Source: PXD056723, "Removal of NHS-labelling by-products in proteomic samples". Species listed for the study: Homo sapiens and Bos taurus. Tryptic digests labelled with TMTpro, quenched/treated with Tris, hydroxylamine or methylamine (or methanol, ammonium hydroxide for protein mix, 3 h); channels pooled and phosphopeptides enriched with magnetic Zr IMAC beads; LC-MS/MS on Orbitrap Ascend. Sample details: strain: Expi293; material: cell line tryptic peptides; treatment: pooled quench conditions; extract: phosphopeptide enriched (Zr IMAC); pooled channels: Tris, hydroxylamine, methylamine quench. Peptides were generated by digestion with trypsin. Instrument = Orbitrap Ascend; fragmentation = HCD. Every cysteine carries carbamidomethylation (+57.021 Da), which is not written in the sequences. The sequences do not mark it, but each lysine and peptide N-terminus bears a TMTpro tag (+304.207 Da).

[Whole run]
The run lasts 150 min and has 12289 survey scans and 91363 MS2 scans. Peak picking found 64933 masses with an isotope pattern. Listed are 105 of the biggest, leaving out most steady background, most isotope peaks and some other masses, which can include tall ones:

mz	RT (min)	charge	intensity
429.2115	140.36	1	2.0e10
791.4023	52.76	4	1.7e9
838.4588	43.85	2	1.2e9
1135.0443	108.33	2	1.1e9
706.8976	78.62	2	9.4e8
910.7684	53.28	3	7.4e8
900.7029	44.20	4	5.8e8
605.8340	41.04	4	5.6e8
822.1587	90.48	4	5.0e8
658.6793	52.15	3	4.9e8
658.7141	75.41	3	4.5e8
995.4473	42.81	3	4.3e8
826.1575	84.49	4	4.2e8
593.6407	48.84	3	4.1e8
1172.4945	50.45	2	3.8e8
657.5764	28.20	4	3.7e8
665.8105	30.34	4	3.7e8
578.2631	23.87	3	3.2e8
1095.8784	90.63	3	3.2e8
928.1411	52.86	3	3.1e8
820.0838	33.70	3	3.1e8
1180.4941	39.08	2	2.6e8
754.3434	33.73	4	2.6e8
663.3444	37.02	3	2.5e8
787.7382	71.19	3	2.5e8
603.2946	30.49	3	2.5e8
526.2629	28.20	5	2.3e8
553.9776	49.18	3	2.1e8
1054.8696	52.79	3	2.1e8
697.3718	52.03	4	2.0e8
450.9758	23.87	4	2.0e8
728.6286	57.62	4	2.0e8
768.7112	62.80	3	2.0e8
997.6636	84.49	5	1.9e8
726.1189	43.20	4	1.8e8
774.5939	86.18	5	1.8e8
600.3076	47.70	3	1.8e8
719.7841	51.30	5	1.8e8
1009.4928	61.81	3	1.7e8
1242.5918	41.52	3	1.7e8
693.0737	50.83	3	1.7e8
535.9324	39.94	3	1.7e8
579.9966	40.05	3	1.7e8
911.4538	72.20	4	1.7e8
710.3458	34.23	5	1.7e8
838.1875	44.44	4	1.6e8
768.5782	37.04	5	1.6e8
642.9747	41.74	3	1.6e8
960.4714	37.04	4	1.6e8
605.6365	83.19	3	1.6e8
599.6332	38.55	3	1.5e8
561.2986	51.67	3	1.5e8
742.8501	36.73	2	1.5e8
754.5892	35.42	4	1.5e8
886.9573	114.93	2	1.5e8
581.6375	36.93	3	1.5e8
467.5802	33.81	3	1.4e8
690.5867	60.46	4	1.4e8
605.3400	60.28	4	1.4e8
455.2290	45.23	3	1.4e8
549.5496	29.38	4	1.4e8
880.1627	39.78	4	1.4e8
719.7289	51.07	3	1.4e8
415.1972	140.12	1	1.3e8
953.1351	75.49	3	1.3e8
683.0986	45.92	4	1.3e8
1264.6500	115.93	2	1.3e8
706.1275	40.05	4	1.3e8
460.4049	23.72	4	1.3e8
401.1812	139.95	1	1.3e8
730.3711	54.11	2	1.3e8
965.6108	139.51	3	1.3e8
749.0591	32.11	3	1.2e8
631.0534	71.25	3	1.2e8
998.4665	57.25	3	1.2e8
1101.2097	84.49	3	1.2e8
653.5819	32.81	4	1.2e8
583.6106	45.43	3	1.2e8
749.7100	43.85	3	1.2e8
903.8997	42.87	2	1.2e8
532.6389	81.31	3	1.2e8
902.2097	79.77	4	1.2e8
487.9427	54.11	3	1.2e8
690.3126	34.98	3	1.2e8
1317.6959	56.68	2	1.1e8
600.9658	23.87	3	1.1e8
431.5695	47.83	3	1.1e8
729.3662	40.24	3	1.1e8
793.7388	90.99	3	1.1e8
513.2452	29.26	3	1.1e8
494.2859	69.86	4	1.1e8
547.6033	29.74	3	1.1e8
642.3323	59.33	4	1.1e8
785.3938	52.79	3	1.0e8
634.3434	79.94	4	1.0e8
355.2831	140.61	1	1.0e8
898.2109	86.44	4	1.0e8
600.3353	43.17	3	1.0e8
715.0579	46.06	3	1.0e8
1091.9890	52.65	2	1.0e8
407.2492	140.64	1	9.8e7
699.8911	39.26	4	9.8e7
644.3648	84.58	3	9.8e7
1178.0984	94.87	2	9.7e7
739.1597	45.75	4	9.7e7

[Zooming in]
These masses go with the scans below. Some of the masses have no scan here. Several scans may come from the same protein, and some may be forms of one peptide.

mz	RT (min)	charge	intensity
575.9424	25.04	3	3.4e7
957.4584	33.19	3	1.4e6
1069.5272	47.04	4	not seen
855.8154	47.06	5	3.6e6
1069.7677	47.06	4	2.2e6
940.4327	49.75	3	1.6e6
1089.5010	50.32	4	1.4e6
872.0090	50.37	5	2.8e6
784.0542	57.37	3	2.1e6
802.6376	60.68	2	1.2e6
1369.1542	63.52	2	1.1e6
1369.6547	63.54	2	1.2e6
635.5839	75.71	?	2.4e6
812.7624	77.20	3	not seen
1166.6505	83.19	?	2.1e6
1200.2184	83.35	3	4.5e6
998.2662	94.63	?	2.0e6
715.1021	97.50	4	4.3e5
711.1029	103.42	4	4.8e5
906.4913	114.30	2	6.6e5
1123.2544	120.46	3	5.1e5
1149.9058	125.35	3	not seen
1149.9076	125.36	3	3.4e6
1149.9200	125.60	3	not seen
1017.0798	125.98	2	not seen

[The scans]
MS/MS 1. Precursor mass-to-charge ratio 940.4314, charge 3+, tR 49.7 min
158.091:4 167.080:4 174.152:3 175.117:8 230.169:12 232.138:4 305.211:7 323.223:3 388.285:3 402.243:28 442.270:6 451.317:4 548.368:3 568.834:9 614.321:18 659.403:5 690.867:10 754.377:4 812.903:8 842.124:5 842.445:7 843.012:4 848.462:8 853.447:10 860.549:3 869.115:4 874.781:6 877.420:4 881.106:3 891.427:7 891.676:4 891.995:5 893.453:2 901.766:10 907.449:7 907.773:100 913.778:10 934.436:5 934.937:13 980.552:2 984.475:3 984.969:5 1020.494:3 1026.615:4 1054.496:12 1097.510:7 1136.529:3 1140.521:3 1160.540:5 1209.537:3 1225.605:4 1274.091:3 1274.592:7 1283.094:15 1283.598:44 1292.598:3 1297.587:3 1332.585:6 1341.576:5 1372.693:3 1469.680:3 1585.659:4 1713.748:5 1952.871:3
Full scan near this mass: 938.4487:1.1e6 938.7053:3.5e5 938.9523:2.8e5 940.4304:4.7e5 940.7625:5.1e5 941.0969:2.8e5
What it could be:
1) HFKDEDEDEDVAS(ph)PDGLGR (secure)
Source protein: Zinc finger and BTB domain-containing protein 7A (ZBTB7A, O95365)
Ion assignments: 175.117 y1 | 232.138 y2 | 402.243 y4 | 614.321 y6 | 442.270 b1 | 568.834 b4++ | 690.867 b6++ | 812.903 b8++ | 877.420 b9++ | 934.937 b10++ | 984.475 b11++ | 158.091 y1-NH3 | 754.377 y8-H3PO4 | 853.447 y9-H3PO4 | 1097.510 y11-H3PO4 | 1341.576 y13-H3PO4 | 1585.659 y15-H3PO4 | 1140.521 y18-H3PO4++ | 1054.496 b13-H3PO4++ | 1160.540 b15-H3PO4++ | 1274.091 b18-H3PO4++ | 907.773 prec-H3PO4+++ | 934.436 prec-H2O+++ | 305.211 tag ion | 984.969 b11++ M+1 | 1274.592 b18-H3PO4++ M+1

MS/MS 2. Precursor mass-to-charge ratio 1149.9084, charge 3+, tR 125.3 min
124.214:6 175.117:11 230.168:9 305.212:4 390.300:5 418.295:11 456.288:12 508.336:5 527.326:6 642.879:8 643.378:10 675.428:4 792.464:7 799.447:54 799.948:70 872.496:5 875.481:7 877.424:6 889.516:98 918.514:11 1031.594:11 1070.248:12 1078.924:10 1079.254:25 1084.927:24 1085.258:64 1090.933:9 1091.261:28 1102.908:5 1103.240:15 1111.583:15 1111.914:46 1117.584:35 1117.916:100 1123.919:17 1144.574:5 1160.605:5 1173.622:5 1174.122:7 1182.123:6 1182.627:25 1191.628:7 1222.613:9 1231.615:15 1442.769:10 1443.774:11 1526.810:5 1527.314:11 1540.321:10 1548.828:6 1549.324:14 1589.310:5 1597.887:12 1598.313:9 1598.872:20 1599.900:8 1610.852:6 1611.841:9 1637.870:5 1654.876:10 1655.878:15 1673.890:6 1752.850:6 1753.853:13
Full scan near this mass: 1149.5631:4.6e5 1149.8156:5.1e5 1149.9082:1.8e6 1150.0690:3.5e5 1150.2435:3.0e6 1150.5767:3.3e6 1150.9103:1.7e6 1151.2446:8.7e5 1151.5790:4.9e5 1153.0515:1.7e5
What it could be:
1) LSGINEIPRPFS(ph)PPVTSNTS(ph)PPPAAPLAR (uncertain)
2) LSGINEIPRPFS(ph)PPVTS(ph)NTSPPPAAPLAR (outside chance)
3) LSGINEIPRPFS(ph)PPVT(ph)SNTSPPPAAPLAR (outside chance)
Source protein: F-BAR domain only protein 2 (FCHO2, Q0JRZ9)
Ion assignments under the best match: 175.117 y1 | 456.288 y4 | 527.326 y5 | 792.464 y8 | 889.516 y9 | 1752.850 y17 | 418.295 b1 | 675.428 b4 | 918.514 b6 | 1031.594 b7 | 642.879 b9++ | 872.496 y9-NH3 | 1173.622 y12-H3PO4 | 1654.876 y17-H3PO4 | 1597.887 b12-H3PO4 | 799.447 b12-H3PO4++ | 390.300 a1 | 305.212 tag ion | 643.378 b9++ M+1 | 799.948 b12-H3PO4++ M+1 | 1655.878 y17-H3PO4 M+1 | 1753.853 y17 M+1

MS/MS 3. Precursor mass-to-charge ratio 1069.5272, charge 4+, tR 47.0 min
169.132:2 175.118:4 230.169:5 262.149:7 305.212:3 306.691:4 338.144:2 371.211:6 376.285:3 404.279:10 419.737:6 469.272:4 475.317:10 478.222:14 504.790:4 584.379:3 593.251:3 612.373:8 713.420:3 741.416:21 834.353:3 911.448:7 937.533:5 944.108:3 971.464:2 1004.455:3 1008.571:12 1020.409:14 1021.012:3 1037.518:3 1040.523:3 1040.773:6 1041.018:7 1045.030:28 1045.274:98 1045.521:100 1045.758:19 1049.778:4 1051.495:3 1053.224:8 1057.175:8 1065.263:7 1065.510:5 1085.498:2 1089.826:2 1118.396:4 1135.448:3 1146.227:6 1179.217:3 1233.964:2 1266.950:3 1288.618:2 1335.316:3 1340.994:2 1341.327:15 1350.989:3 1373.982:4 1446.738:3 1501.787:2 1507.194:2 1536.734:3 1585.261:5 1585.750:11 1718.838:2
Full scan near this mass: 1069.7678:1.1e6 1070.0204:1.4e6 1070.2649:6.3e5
What it could be:
1) VAHEPVAPPEDKESESEAKVDGETAS(ph)DSESR (uncertain)
2) VAHEPVAPPEDKESESEAKVDGET(ph)ASDSESR (outside chance)
Source protein: Phosphatidate cytidylyltransferase 2 (CDS2, O95674)
Ion assignments under the best match: 175.118 y1 | 262.149 y2 | 478.222 y4 | 593.251 y5 | 1118.396 y10 | 1089.826 y24+++ | 404.279 b1 | 475.317 b2 | 612.373 b3 | 306.691 b3++ | 741.416 b4 | 371.211 b4++ | 419.737 b5++ | 937.533 b6 | 469.272 b6++ | 1008.571 b7 | 504.790 b7++ | 1446.738 b11 | 1053.224 b21+++ | 834.353 y8-H3PO4 | 1020.409 y10-H3PO4 | 1135.448 y11-H3PO4 | 1085.498 y18-H3PO4++ | 1536.734 y23-H3PO4++ | 1585.261 y24-H3PO4++ | 1718.838 y27-H3PO4++ | 376.285 a1 | 584.379 a3 | 713.420 a4 | 1045.030 prec-H3PO4++++ | 1065.263 prec-NH3++++ | 338.144 int AHE | 305.212 tag ion | 1045.274 prec-H3PO4++++ M+1 | 1045.521 prec-H3PO4++++ M+2 | 1065.510 prec-NH3++++ M+1 | 1585.750 y24-H3PO4++ M+1

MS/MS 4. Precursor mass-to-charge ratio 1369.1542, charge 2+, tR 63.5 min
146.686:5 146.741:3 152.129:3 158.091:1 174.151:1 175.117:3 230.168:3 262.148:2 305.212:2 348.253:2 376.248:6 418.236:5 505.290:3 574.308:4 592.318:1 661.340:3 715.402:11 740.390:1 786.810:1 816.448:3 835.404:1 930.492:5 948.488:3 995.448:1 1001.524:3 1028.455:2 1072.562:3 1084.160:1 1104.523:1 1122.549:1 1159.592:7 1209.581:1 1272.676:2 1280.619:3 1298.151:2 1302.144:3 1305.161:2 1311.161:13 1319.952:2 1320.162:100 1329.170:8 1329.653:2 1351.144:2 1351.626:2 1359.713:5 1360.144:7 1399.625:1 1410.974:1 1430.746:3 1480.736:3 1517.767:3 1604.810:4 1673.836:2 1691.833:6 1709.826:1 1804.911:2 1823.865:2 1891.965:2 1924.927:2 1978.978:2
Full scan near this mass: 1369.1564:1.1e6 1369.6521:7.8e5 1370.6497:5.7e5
What it could be:
1) AESS(ph)SSISSSASLSAANTPTVGVSR (favoured)
2) AES(ph)SSSISSSASLSAANTPTVGVSR (outside chance)
3) AESSS(ph)SISSSASLSAANTPTVGVSR (outside chance)
Source protein: F-BAR domain only protein 2 (FCHO2, Q0JRZ9)
Ion assignments under the best match: 175.117 y1 | 262.148 y2 | 418.236 y4 | 715.402 y7 | 816.448 y8 | 930.492 y9 | 1001.524 y10 | 1072.562 y11 | 1159.592 y12 | 1272.676 y13 | 1359.713 y14 | 1430.746 y15 | 1517.767 y16 | 1604.810 y17 | 1691.833 y18 | 1804.911 y19 | 1891.965 y20 | 1978.978 y21 | 376.248 b1 | 505.290 b2 | 592.318 b3 | 158.091 y1-NH3 | 1673.836 y18-H2O | 574.308 b3-H2O | 661.340 b4-H3PO4 | 835.404 b6-H3PO4 | 948.488 b7-H3PO4 | 1028.455 b7-H2O | 1122.549 b9-H3PO4 | 1209.581 b10-H3PO4 | 1280.619 b11-H3PO4 | 1480.736 b13-H3PO4 | 1709.826 b16-H3PO4 | 1823.865 b17-H3PO4 | 1924.927 b18-H3PO4 | 348.253 a1 | 1320.162 prec-H3PO4++ | 1360.144 prec-H2O++ | 305.212 tag ion

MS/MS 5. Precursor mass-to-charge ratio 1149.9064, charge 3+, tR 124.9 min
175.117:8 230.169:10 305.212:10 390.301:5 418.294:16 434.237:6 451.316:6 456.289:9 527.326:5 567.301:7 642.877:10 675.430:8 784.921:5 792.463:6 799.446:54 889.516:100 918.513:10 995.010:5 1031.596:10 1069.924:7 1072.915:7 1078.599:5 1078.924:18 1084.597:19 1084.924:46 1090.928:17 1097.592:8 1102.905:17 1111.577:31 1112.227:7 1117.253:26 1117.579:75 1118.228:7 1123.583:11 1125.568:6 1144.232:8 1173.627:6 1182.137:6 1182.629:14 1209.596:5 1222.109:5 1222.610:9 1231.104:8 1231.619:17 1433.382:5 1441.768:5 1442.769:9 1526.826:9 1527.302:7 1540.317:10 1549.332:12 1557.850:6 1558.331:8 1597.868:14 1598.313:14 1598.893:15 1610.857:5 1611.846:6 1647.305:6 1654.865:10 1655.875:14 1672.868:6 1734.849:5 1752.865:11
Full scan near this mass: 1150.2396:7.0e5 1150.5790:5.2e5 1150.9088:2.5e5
What it could be:
1) LSGINEIPRPFS(ph)PPVTSNTS(ph)PPPAAPLAR (probable)
Source protein: F-BAR domain only protein 2 (FCHO2, Q0JRZ9)
Ion assignments: 175.117 y1 | 456.289 y4 | 527.326 y5 | 792.463 y8 | 889.516 y9 | 1752.865 y17 | 418.294 b1 | 675.430 b4 | 918.513 b6 | 1031.596 b7 | 642.877 b9++ | 1173.627 y12-H3PO4 | 1654.865 y17-H3PO4 | 1734.849 y17-H2O | 799.446 b12-H3PO4++ | 1231.104 b20-H3PO4++ | 390.301 a1 | 1117.253 prec-H3PO4+++ | 1144.232 prec-NH3+++ | 434.237 int PPPAA | 305.212 tag ion | 1117.579 prec-H3PO4+++ M+1 | 1655.875 y17-H3PO4 M+1

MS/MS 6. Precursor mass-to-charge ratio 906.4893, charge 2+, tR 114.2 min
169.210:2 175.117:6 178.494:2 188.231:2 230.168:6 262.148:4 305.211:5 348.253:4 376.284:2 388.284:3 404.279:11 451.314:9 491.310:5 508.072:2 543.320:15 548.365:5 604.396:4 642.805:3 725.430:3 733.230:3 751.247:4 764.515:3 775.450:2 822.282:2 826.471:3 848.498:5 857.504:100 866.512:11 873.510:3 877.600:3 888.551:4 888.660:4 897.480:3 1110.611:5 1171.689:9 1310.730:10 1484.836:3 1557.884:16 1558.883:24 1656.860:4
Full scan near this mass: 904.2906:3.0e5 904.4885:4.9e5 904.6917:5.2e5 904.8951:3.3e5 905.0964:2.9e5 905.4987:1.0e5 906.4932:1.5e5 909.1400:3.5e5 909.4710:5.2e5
What it could be:
1) VSIGNITLS(ph)PAISR (secure)
Source protein: F-BAR domain only protein 2 (FCHO2, Q0JRZ9)
Ion assignments: 175.117 y1 | 262.148 y2 | 543.320 y5 | 404.279 b1 | 491.310 b2 | 604.396 b3 | 775.450 b5 | 725.430 y7-H3PO4 | 826.471 y8-H3PO4 | 1110.611 y11-H3PO4 | 1310.730 y13-H3PO4 | 1171.689 b9-H3PO4 | 376.284 a1 | 857.504 prec-H3PO4++ | 897.480 prec-H2O++ | 305.211 tag ion

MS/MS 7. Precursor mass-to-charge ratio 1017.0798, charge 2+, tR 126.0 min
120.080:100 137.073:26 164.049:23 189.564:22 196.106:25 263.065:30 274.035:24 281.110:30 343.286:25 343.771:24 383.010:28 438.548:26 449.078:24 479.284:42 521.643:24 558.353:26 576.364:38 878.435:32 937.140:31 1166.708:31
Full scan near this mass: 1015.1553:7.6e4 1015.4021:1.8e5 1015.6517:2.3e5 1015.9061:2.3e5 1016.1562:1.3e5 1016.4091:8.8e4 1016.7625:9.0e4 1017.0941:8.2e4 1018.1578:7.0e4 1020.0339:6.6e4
What it could be: no peptide assigned

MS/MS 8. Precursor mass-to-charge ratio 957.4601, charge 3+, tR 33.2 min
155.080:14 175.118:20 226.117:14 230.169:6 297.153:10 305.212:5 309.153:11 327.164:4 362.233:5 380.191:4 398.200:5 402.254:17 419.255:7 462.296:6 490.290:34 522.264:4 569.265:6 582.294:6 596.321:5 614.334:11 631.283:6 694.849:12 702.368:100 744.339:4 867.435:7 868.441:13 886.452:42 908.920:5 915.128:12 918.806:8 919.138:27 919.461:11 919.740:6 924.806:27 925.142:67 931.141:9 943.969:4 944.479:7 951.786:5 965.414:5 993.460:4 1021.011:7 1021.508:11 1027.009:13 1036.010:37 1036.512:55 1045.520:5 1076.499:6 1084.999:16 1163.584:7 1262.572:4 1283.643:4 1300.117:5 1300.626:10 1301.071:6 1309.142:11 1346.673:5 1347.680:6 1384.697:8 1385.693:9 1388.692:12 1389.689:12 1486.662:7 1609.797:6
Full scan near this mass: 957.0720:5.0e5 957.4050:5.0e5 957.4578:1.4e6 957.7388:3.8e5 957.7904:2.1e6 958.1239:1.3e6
What it could be:
1) GGAPDPSPGATATPGAPAQPSS(ph)PDARR (favoured)
2) GGAPDPSPGATATPGAPAQPS(ph)SPDARR (outside chance)
Source protein: Zinc finger and BTB domain-containing protein 7A (ZBTB7A, O95365)
Ion assignments under the best match: 175.118 y1 | 402.254 y3 | 614.334 y5 | 965.414 y8 | 631.283 y11++ | 1486.662 y14 | 1084.999 y22++ | 362.233 b1 | 419.255 b2 | 490.290 b3 | 702.368 b5 | 886.452 b7 | 1283.643 b12 | 1384.697 b13 | 1609.797 b16 | 596.321 y5-H2O | 867.435 y8-H3PO4 | 1163.584 y11-H3PO4 | 582.294 y11-H3PO4++ | 1388.692 y14-H3PO4 | 694.849 y14-H3PO4++ | 943.969 y20-H3PO4++ | 1036.010 y22-H3PO4++ | 868.441 b7-H2O | 462.296 a3 | 951.786 prec-NH3+++ | 155.080 int PG | 226.117 int QP | 297.153 int PAQ | 327.164 int PGAT | 398.200 int PGATA | 522.264 int PGAPAQ | 305.212 tag ion | 944.479 y20-H3PO4++ M+1 | 1036.512 y22-H3PO4++ M+1 | 1385.693 b13 M+1 | 1389.689 y14-H3PO4 M+1

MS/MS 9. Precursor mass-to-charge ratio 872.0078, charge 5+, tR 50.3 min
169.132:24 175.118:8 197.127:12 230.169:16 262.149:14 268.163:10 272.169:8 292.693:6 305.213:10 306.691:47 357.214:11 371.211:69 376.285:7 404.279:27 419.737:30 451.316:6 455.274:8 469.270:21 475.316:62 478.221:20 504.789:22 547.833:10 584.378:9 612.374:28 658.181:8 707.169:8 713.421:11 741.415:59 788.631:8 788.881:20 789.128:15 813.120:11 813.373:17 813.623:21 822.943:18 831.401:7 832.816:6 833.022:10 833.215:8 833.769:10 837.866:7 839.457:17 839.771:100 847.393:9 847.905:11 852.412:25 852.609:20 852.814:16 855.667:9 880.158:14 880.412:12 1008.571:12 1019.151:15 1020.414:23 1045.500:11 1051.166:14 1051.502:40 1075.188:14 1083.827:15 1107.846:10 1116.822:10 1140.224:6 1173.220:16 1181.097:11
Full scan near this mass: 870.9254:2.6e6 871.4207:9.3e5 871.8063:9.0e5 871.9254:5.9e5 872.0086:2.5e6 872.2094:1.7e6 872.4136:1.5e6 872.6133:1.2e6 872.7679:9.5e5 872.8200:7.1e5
What it could be:
1) VAHEPVAPPEDKES(ph)ESEAKVDGETAS(ph)DSESR via the M+1 peak (outside chance)
2) VAHEPVAPPEDKESES(ph)EAKVDGETAS(ph)DSESR via the M+1 peak (outside chance)
3) VAHEPVAPPEDKES(ph)ESEAKVDGET(ph)ASDSESR via the M+1 peak (outside chance)
4) VAHEPVAPPEDKESES(ph)EAKVDGET(ph)ASDSESR via the M+1 peak (outside chance)
Source protein: Phosphatidate cytidylyltransferase 2 (CDS2, O95674)
Ion assignments under the best match: 175.118 y1 | 262.149 y2 | 478.221 y4 | 404.279 b1 | 475.316 b2 | 612.374 b3 | 306.691 b3++ | 741.415 b4 | 371.211 b4++ | 419.737 b5++ | 469.270 b6++ | 1008.571 b7 | 504.789 b7++ | 1020.414 y10-H3PO4 | 376.285 a1 | 584.378 a3 | 713.421 a4 | 169.132 int PV-CO | 197.127 int PV | 268.163 int PVA | 305.213 tag ion

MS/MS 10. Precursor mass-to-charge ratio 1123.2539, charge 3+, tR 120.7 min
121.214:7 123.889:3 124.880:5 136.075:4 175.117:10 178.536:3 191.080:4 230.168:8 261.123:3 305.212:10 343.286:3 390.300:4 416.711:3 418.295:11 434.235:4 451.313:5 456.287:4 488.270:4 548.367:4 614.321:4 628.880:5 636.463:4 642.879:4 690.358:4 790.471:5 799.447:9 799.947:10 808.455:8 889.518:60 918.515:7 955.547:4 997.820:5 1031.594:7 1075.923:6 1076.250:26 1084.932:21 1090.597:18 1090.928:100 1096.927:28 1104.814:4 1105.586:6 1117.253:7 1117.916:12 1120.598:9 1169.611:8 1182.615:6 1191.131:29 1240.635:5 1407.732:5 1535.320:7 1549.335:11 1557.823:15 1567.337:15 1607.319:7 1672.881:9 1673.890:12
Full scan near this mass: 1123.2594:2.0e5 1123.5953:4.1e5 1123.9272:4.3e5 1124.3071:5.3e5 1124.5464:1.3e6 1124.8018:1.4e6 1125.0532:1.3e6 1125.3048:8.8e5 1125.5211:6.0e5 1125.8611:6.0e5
Compared with scan 5, this peptide measures about 79.96 Da lighter. Shared peaks include scan 5's b1, b6, b7, b9++, y1, y4 and y9.
What it could be:
1) LSGINEIPRPFSPPVTSNTS(ph)PPPAAPLAR (uncertain)
2) LSGINEIPRPFS(ph)PPVTSNTSPPPAAPLAR (outside chance)
3) LSGINEIPRPFSPPVTS(ph)NTSPPPAAPLAR (outside chance)
Source protein: F-BAR domain only protein 2 (FCHO2, Q0JRZ9)
Ion assignments under the best match: 175.117 y1 | 456.287 y4 | 889.518 y9 | 418.295 b1 | 918.515 b6 | 1031.594 b7 | 642.879 b9++ | 808.455 b12++ | 1557.823 y16-H3PO4 | 799.447 b12-H2O++ | 799.947 b12-NH3++ | 1191.131 b20-H3PO4++ | 1407.732 b25-H3PO4++ | 390.300 a1 | 1090.597 prec-H3PO4+++ | 1117.253 prec-H2O+++ | 434.235 int PPPAA | 305.212 tag ion

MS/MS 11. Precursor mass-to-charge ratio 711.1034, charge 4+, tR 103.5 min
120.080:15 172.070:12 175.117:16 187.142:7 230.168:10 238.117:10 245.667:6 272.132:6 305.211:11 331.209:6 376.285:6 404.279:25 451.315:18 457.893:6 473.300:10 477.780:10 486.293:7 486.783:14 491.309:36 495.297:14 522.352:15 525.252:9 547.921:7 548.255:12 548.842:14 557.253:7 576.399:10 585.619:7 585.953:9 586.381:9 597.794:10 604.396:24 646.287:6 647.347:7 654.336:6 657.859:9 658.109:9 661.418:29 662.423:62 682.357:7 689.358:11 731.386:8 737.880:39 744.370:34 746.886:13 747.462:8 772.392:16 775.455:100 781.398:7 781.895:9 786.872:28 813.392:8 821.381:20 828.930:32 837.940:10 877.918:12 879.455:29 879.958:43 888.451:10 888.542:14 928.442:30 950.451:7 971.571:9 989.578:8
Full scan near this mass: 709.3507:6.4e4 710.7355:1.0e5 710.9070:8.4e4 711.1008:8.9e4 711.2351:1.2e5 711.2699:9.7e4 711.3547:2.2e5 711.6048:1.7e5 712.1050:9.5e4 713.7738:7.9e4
Relative to scan 6, the neutral mass is about 1029.42 Da heavier. Recurring here: that scan's b1, b2, b3, b5 and y1.
What it could be:
1) VSIGNITLS(ph)PAISRHS(ph)PVQMNR (secure)
Source protein: F-BAR domain only protein 2 (FCHO2, Q0JRZ9)
Ion assignments: 175.117 y1 | 548.255 y4 | 744.370 y6 | 646.287 y10++ | 786.872 y13++ | 813.392 y21+++ | 404.279 b1 | 491.309 b2 | 604.396 b3 | 661.418 b4 | 775.455 b5 | 888.542 b6 | 989.578 b7 | 272.132 y2-NH3 | 950.451 y8-H3PO4 | 689.358 y12-H3PO4++ | 737.880 y13-H3PO4++ | 821.381 y14-H3PO4++ | 877.918 y15-H3PO4++ | 928.442 y16-H3PO4++ | 473.300 b2-H2O | 586.381 b3-H2O | 971.571 b7-H2O | 376.285 a1 | 576.399 a3 | 747.462 a5 | 172.070 int GN | 305.211 tag ion

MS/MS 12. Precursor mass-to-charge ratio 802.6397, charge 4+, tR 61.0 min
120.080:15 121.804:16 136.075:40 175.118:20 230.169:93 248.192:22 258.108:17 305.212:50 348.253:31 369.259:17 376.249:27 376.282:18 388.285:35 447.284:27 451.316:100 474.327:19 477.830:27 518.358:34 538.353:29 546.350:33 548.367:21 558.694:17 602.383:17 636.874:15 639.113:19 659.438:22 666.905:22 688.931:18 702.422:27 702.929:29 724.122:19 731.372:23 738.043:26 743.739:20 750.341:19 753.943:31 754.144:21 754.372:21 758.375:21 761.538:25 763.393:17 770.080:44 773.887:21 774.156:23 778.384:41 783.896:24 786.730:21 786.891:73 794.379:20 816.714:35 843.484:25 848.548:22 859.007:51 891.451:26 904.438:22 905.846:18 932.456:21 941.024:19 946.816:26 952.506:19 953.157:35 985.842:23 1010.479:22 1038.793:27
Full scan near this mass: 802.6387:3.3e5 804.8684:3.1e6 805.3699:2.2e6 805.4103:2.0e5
What it could be: unassigned

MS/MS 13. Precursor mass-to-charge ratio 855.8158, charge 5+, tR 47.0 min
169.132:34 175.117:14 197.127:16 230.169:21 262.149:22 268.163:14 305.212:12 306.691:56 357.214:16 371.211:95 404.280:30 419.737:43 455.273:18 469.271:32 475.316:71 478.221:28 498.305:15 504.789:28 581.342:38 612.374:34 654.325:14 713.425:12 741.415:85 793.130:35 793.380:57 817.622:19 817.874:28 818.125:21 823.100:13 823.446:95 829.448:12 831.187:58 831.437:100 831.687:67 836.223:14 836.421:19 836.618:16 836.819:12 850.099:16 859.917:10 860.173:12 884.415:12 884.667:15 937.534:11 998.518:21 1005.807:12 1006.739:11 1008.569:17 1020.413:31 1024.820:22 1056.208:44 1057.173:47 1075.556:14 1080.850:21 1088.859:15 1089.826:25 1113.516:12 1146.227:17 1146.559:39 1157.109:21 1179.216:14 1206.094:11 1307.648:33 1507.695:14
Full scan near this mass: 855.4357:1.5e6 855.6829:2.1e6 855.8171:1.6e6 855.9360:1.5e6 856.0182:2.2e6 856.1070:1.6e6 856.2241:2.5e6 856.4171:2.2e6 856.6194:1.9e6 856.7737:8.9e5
What it could be:
1) VAHEPVAPPEDKESESEAKVDGETAS(ph)DSESR (uncertain)
2) VAHEPVAPPEDKESESEAKVDGET(ph)ASDSESR (outside chance)
Source protein: Phosphatidate cytidylyltransferase 2 (CDS2, O95674)
Ion assignments under the best match: 175.117 y1 | 262.149 y2 | 478.221 y4 | 1089.826 y24+++ | 1113.516 y25+++ | 404.280 b1 | 475.316 b2 | 612.374 b3 | 306.691 b3++ | 741.415 b4 | 371.211 b4++ | 419.737 b5++ | 937.534 b6 | 469.271 b6++ | 1008.569 b7 | 504.789 b7++ | 1020.413 y10-H3PO4 | 713.425 a4 | 836.223 prec-H3PO4^5 | 268.163 int PVA | 305.212 tag ion | 836.421 prec-H3PO4^5 M+1 | 836.618 prec-H3PO4^5 M+2 | 836.819 prec-H3PO4^5 M+3

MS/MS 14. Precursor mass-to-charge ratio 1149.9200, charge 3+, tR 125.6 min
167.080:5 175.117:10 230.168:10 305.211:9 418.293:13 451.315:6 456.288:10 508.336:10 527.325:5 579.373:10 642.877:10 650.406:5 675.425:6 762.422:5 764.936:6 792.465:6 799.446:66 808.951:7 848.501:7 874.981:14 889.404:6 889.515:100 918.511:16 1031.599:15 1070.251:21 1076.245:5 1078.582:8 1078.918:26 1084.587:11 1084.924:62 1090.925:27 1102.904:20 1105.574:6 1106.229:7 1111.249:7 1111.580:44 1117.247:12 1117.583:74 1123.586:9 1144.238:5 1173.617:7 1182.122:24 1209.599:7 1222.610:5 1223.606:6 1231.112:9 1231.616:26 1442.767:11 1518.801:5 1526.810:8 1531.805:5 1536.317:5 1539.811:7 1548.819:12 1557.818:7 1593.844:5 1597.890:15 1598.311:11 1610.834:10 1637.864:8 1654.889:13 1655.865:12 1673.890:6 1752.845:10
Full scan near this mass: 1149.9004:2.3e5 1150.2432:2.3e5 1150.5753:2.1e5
Same precursor as scan 5. The peaks in common include scan 5's b7, b9++, y1, y4, y5, y8, y9 and y17.
What it could be:
1) LSGINEIPRPFS(ph)PPVTSNTS(ph)PPPAAPLAR (favoured)
Source protein: F-BAR domain only protein 2 (FCHO2, Q0JRZ9), if the peptide is right
Ion assignments: 175.117 y1 | 456.288 y4 | 527.325 y5 | 792.465 y8 | 889.515 y9 | 1752.845 y17 | 418.293 b1 | 675.425 b4 | 918.511 b6 | 1031.599 b7 | 642.877 b9++ | 764.936 b11++ | 1173.617 y12-H3PO4 | 1557.818 y16-H3PO4 | 1597.890 b12-H3PO4 | 799.446 b12-H3PO4++ | 1231.112 b20-H3PO4++ | 1117.247 prec-H3PO4+++ | 1144.238 prec-NH3+++ | 305.211 tag ion

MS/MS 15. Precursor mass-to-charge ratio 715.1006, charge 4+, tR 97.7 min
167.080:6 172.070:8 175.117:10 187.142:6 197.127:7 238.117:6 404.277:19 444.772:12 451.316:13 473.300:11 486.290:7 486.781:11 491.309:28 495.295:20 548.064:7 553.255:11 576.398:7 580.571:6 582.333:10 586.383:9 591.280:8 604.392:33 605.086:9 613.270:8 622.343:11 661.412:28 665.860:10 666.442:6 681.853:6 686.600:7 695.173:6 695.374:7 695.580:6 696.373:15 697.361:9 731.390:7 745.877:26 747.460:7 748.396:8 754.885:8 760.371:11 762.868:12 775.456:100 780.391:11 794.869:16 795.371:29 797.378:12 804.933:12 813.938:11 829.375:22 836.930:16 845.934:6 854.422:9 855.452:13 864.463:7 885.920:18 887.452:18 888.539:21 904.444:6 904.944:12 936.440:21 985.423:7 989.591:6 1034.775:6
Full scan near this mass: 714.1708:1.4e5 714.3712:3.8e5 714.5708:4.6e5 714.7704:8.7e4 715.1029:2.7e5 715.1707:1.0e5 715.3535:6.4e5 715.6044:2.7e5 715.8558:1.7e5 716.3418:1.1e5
Compared with scan 11, the neutral mass is about 15.99 Da heavier. Shared peaks include that scan's b1, b2, b3, b4, b5, b6, b7 and y1. Moved by the same mass, divided by the ion's charge: that scan's y6 to 760.371, y13++ to 794.869.
What it could be:
1) VSIGNITLS(ph)PAISRHS(ph)PVQM(ox)NR (probable)
2) VSIGNITLS(ph)PAIS(ph)RHSPVQM(ox)NR (outside chance)
Source protein: F-BAR domain only protein 2 (FCHO2, Q0JRZ9)
Ion assignments under the best match: 175.117 y1 | 760.371 y6 | 794.869 y13++ | 985.423 y16++ | 404.277 b1 | 491.309 b2 | 604.392 b3 | 661.412 b4 | 775.456 b5 | 888.539 b6 | 989.591 b7 | 696.373 y6-CH4SO | 697.361 y12-H3PO4++ | 745.877 y13-H3PO4++ | 762.868 y13-CH4SO++ | 829.375 y14-H3PO4++ | 885.920 y15-H3PO4++ | 936.440 y16-H3PO4++ | 473.300 b2-H2O | 586.383 b3-H2O | 576.398 a3 | 747.460 a5 | 172.070 int GN | 197.127 int PV | 795.371 y13++ M+1

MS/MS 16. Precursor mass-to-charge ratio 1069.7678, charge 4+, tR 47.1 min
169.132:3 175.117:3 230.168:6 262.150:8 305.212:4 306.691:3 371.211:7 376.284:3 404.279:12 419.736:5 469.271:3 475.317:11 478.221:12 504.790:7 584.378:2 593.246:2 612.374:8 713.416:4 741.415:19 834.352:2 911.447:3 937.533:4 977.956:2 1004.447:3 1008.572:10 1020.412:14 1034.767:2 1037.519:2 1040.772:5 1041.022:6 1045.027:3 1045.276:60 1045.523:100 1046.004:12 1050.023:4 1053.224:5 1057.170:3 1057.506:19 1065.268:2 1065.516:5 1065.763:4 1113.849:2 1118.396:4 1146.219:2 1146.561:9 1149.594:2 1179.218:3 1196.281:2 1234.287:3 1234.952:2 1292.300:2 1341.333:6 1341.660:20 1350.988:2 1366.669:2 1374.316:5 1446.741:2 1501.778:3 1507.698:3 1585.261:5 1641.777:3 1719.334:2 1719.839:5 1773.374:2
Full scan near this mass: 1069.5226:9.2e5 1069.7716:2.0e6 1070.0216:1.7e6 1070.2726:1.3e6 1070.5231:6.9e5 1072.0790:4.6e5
What it could be:
1) VAHEPVAPPEDKESESEAKVDGETAS(ph)DSESR via the M+1 peak (favoured)
2) VAHEPVAPPEDKESESEAKVDGET(ph)ASDSESR via the M+1 peak (outside chance)
Source protein: Phosphatidate cytidylyltransferase 2 (CDS2, O95674)
Ion assignments under the best match: 175.117 y1 | 262.150 y2 | 478.221 y4 | 593.246 y5 | 1118.396 y10 | 404.279 b1 | 475.317 b2 | 612.374 b3 | 306.691 b3++ | 741.415 b4 | 371.211 b4++ | 419.736 b5++ | 937.533 b6 | 469.271 b6++ | 1008.572 b7 | 504.790 b7++ | 1446.741 b11 | 1053.224 b21+++ | 834.352 y8-H3PO4 | 1020.412 y10-H3PO4 | 1585.261 y24-H3PO4++ | 376.284 a1 | 584.378 a3 | 713.416 a4 | 1045.027 prec-H3PO4++++ | 1065.268 prec-NH3++++ | 305.212 tag ion | 1045.276 prec-H3PO4++++ M+1 | 1045.523 prec-H3PO4++++ M+2 | 1065.516 prec-NH3++++ M+1 | 1065.763 prec-NH3++++ M+2

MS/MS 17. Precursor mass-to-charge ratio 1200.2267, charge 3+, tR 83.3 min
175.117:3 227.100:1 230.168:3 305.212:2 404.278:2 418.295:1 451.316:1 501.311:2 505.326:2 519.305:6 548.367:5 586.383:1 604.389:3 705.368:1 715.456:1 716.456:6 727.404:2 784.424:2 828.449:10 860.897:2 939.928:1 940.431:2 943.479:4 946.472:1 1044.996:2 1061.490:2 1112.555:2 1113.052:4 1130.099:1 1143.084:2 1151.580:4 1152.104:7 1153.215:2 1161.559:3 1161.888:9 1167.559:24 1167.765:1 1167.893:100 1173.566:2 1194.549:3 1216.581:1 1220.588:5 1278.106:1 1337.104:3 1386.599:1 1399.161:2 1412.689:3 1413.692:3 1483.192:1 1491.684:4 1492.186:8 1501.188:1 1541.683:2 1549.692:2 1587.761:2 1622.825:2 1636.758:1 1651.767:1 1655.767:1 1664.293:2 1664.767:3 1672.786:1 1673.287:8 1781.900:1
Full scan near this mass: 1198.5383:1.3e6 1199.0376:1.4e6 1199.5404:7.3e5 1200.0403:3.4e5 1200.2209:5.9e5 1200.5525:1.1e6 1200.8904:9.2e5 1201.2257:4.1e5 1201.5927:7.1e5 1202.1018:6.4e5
What it could be:
1) VDGETAS(ph)DSESRAESAPLPVSADDTPEVLNR (favoured)
2) VDGET(ph)ASDSESRAESAPLPVSADDTPEVLNR (outside chance)
Source protein: Phosphatidate cytidylyltransferase 2 (CDS2, O95674)
Ion assignments under the best match: 175.117 y1 | 501.311 y4 | 727.404 y6 | 828.449 y7 | 943.479 y8 | 1216.581 y11 | 1412.689 y13 | 1622.825 y15 | 1112.555 y21++ | 1220.588 y23++ | 1278.106 y24++ | 404.278 b1 | 519.305 b2 | 705.368 b4 | 1655.767 b29++ | 1491.684 y29-H3PO4++ | 946.472 b7-H3PO4 | 1061.490 b8-H3PO4 | 860.897 b14-H3PO4++ | 939.928 b16-H3PO4++ | 1044.996 b18-H3PO4++ | 1337.104 b24-H3PO4++ | 1167.559 prec-H3PO4+++ | 1194.549 prec-NH3+++ | 305.212 tag ion | 940.431 b16-H3PO4++ M+1 | 1113.052 y21++ M+1 | 1413.692 y13 M+1 | 1492.186 y29-H3PO4++ M+1

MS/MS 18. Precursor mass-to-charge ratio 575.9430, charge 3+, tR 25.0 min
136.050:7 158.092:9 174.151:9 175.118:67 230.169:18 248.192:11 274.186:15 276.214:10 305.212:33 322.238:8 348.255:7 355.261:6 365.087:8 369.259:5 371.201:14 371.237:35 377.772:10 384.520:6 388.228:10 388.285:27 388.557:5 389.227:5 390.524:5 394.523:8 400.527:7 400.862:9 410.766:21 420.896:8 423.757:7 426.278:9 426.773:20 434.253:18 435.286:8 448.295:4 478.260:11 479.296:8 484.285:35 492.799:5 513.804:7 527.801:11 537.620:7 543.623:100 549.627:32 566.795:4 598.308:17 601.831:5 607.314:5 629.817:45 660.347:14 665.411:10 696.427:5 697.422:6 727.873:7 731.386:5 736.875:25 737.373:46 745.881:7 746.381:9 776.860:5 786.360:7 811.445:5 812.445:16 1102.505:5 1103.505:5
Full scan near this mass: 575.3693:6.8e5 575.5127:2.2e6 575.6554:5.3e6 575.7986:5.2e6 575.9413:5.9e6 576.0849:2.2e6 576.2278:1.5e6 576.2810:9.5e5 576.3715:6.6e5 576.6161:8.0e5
What it could be: unknown

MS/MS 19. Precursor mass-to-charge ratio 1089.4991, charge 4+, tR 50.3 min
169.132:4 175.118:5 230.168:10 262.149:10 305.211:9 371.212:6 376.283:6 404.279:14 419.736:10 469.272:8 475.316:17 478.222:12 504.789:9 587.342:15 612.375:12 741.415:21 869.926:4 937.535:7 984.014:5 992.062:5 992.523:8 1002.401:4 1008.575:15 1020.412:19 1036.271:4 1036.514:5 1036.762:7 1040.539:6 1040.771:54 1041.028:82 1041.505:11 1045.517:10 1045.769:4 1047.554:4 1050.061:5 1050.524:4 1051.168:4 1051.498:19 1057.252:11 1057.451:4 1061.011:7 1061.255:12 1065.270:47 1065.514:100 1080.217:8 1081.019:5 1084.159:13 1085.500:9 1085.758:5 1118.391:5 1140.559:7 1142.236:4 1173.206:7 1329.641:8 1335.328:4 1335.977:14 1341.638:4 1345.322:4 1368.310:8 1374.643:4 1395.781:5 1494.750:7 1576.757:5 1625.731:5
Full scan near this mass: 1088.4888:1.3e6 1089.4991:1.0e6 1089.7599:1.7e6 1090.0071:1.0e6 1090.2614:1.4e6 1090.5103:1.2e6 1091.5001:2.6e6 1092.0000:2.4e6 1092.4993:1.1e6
What it could be:
1) VAHEPVAPPEDKES(ph)ESEAKVDGETAS(ph)DSESR (outside chance)
2) VAHEPVAPPEDKESES(ph)EAKVDGETAS(ph)DSESR (outside chance)
3) VAHEPVAPPEDKES(ph)ESEAKVDGET(ph)ASDSESR (outside chance)
4) VAHEPVAPPEDKESES(ph)EAKVDGET(ph)ASDSESR (outside chance)
Source protein: Phosphatidate cytidylyltransferase 2 (CDS2, O95674)
Ion assignments under the best match: 175.118 y1 | 262.149 y2 | 478.222 y4 | 1118.391 y10 | 404.279 b1 | 475.316 b2 | 612.375 b3 | 741.415 b4 | 371.212 b4++ | 419.736 b5++ | 937.535 b6 | 469.272 b6++ | 1008.575 b7 | 504.789 b7++ | 1020.412 y10-H3PO4 | 376.283 a1 | 305.211 tag ion

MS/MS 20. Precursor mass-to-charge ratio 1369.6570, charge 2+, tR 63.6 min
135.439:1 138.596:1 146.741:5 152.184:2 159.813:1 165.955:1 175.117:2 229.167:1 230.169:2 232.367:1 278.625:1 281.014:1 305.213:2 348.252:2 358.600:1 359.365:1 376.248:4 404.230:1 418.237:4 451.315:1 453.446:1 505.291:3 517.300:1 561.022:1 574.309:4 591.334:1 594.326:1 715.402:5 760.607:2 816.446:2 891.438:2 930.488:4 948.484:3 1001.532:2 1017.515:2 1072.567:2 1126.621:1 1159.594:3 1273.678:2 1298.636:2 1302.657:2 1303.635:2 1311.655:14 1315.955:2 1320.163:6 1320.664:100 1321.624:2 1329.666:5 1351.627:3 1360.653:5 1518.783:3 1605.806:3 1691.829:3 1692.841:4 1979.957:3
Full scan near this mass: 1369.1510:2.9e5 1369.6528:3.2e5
What it could be:
1) AES(ph)SSSISSSASLSAANTPTVGVSR via the M+1 peak (uncertain)
2) AESS(ph)SSISSSASLSAANTPTVGVSR via the M+1 peak (outside chance)
3) AESSS(ph)SISSSASLSAANTPTVGVSR via the M+1 peak (outside chance)
4) AESSSS(ph)ISSSASLSAANTPTVGVSR via the M+1 peak (outside chance)
Source protein: F-BAR domain only protein 2 (FCHO2, Q0JRZ9)
Ion assignments under the best match: 175.117 y1 | 418.237 y4 | 517.300 y5 | 715.402 y7 | 816.446 y8 | 930.488 y9 | 1001.532 y10 | 1072.567 y11 | 1159.594 y12 | 1691.829 y18 | 376.248 b1 | 505.291 b2 | 574.309 b3-H3PO4 | 948.484 b7-H3PO4 | 348.252 a1 | 1320.163 prec-H3PO4++ | 1360.653 prec-NH3++ | 305.213 tag ion | 1320.664 prec-H3PO4++ M+1 | 1692.841 y18 M+1

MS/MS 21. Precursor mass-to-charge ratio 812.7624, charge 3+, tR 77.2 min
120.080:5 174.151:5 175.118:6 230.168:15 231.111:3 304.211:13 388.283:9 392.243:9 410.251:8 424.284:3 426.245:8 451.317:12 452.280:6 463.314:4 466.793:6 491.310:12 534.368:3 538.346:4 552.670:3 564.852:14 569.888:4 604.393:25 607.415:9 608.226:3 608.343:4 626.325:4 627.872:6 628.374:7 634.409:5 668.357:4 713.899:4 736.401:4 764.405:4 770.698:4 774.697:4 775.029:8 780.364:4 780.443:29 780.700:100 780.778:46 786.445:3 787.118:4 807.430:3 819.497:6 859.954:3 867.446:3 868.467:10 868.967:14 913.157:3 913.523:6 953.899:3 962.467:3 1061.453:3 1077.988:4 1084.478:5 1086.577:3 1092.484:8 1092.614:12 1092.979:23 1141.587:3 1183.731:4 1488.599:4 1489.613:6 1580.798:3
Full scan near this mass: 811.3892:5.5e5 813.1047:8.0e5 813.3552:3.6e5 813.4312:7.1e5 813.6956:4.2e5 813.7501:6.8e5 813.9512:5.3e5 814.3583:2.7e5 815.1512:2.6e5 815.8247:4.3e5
What it could be:
1) SVLPPDGNGS(ph)PVLPDKR (secure)
Source protein: ADP-ribosylation factor-like protein 6-interacting protein 6 (ARL6IP6, Q8N6S5)
Ion assignments: 175.118 y1 | 607.415 y2 | 304.211 y2++ | 819.497 y4 | 410.251 y4++ | 466.793 y5++ | 564.852 y7++ | 392.243 b1 | 491.310 b2 | 604.393 b3 | 913.523 b6 | 627.872 y9-H3PO4++ | 463.314 a2 | 628.374 y9-H3PO4++ M+1

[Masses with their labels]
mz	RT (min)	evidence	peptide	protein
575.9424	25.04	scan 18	unassigned	-
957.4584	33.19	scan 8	GGAPDPSPGATATPGAPAQPSS(ph)PDARR (site uncertain)	ZBTB7A
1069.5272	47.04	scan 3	VAHEPVAPPEDKESESEAKVDGETAS(ph)DSESR (site uncertain)	CDS2
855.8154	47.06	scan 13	VAHEPVAPPEDKESESEAKVDGETAS(ph)DSESR (site uncertain)	CDS2
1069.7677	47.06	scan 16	VAHEPVAPPEDKESESEAKVDGETAS(ph)DSESR via the M+1 peak (site uncertain)	CDS2
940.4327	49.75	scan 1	HFKDEDEDEDVAS(ph)PDGLGR	ZBTB7A
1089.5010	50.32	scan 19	VAHEPVAPPEDKES(ph)ESEAKVDGETAS(ph)DSESR (site uncertain)	CDS2
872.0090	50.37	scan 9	VAHEPVAPPEDKES(ph)ESEAKVDGETAS(ph)DSESR via the M+1 peak (site uncertain)	CDS2
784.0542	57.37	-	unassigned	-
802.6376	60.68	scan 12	unassigned	-
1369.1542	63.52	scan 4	AESS(ph)SSISSSASLSAANTPTVGVSR (site uncertain)	FCHO2
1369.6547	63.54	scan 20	AES(ph)SSSISSSASLSAANTPTVGVSR via the M+1 peak (site uncertain)	FCHO2
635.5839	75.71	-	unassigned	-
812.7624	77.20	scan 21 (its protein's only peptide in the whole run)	SVLPPDGNGS(ph)PVLPDKR	ARL6IP6 (rests on one peptide)
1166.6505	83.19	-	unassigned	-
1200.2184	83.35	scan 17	VDGETAS(ph)DSESRAESAPLPVSADDTPEVLNR (site uncertain)	CDS2
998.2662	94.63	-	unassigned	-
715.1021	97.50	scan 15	VSIGNITLS(ph)PAISRHS(ph)PVQM(ox)NR (site uncertain)	FCHO2
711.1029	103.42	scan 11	VSIGNITLS(ph)PAISRHS(ph)PVQMNR	FCHO2
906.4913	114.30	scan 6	VSIGNITLS(ph)PAISR	FCHO2
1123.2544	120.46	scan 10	LSGINEIPRPFSPPVTSNTS(ph)PPPAAPLAR (site uncertain)	FCHO2
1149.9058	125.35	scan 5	LSGINEIPRPFS(ph)PPVTSNTS(ph)PPPAAPLAR	FCHO2
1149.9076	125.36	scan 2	LSGINEIPRPFS(ph)PPVTSNTS(ph)PPPAAPLAR (site uncertain)	FCHO2
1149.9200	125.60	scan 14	LSGINEIPRPFS(ph)PPVTSNTS(ph)PPPAAPLAR (uncertain)	FCHO2, if the peptide is right
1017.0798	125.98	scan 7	unassigned	-

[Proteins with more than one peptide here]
- Scans 1 and 8: 2 peptides of Zinc finger and BTB domain-containing protein 7A (ZBTB7A, O95365). These scans cover residues 505-531 and 537-555 of its 584 residues.
- Scans 2, 4, 5, 6, 10, 11, 15 and 20: 4 peptides of F-BAR domain only protein 2 (FCHO2, Q0JRZ9). These scans cover residues 379-400 and 477-530 of its 810 residues. Scan 14 may belong here too.
- Scans 3, 9, 13, 16, 17 and 19: 2 peptides of Phosphatidate cytidylyltransferase 2 (CDS2, O95674). These scans cover residues 8-57 of its 445 residues.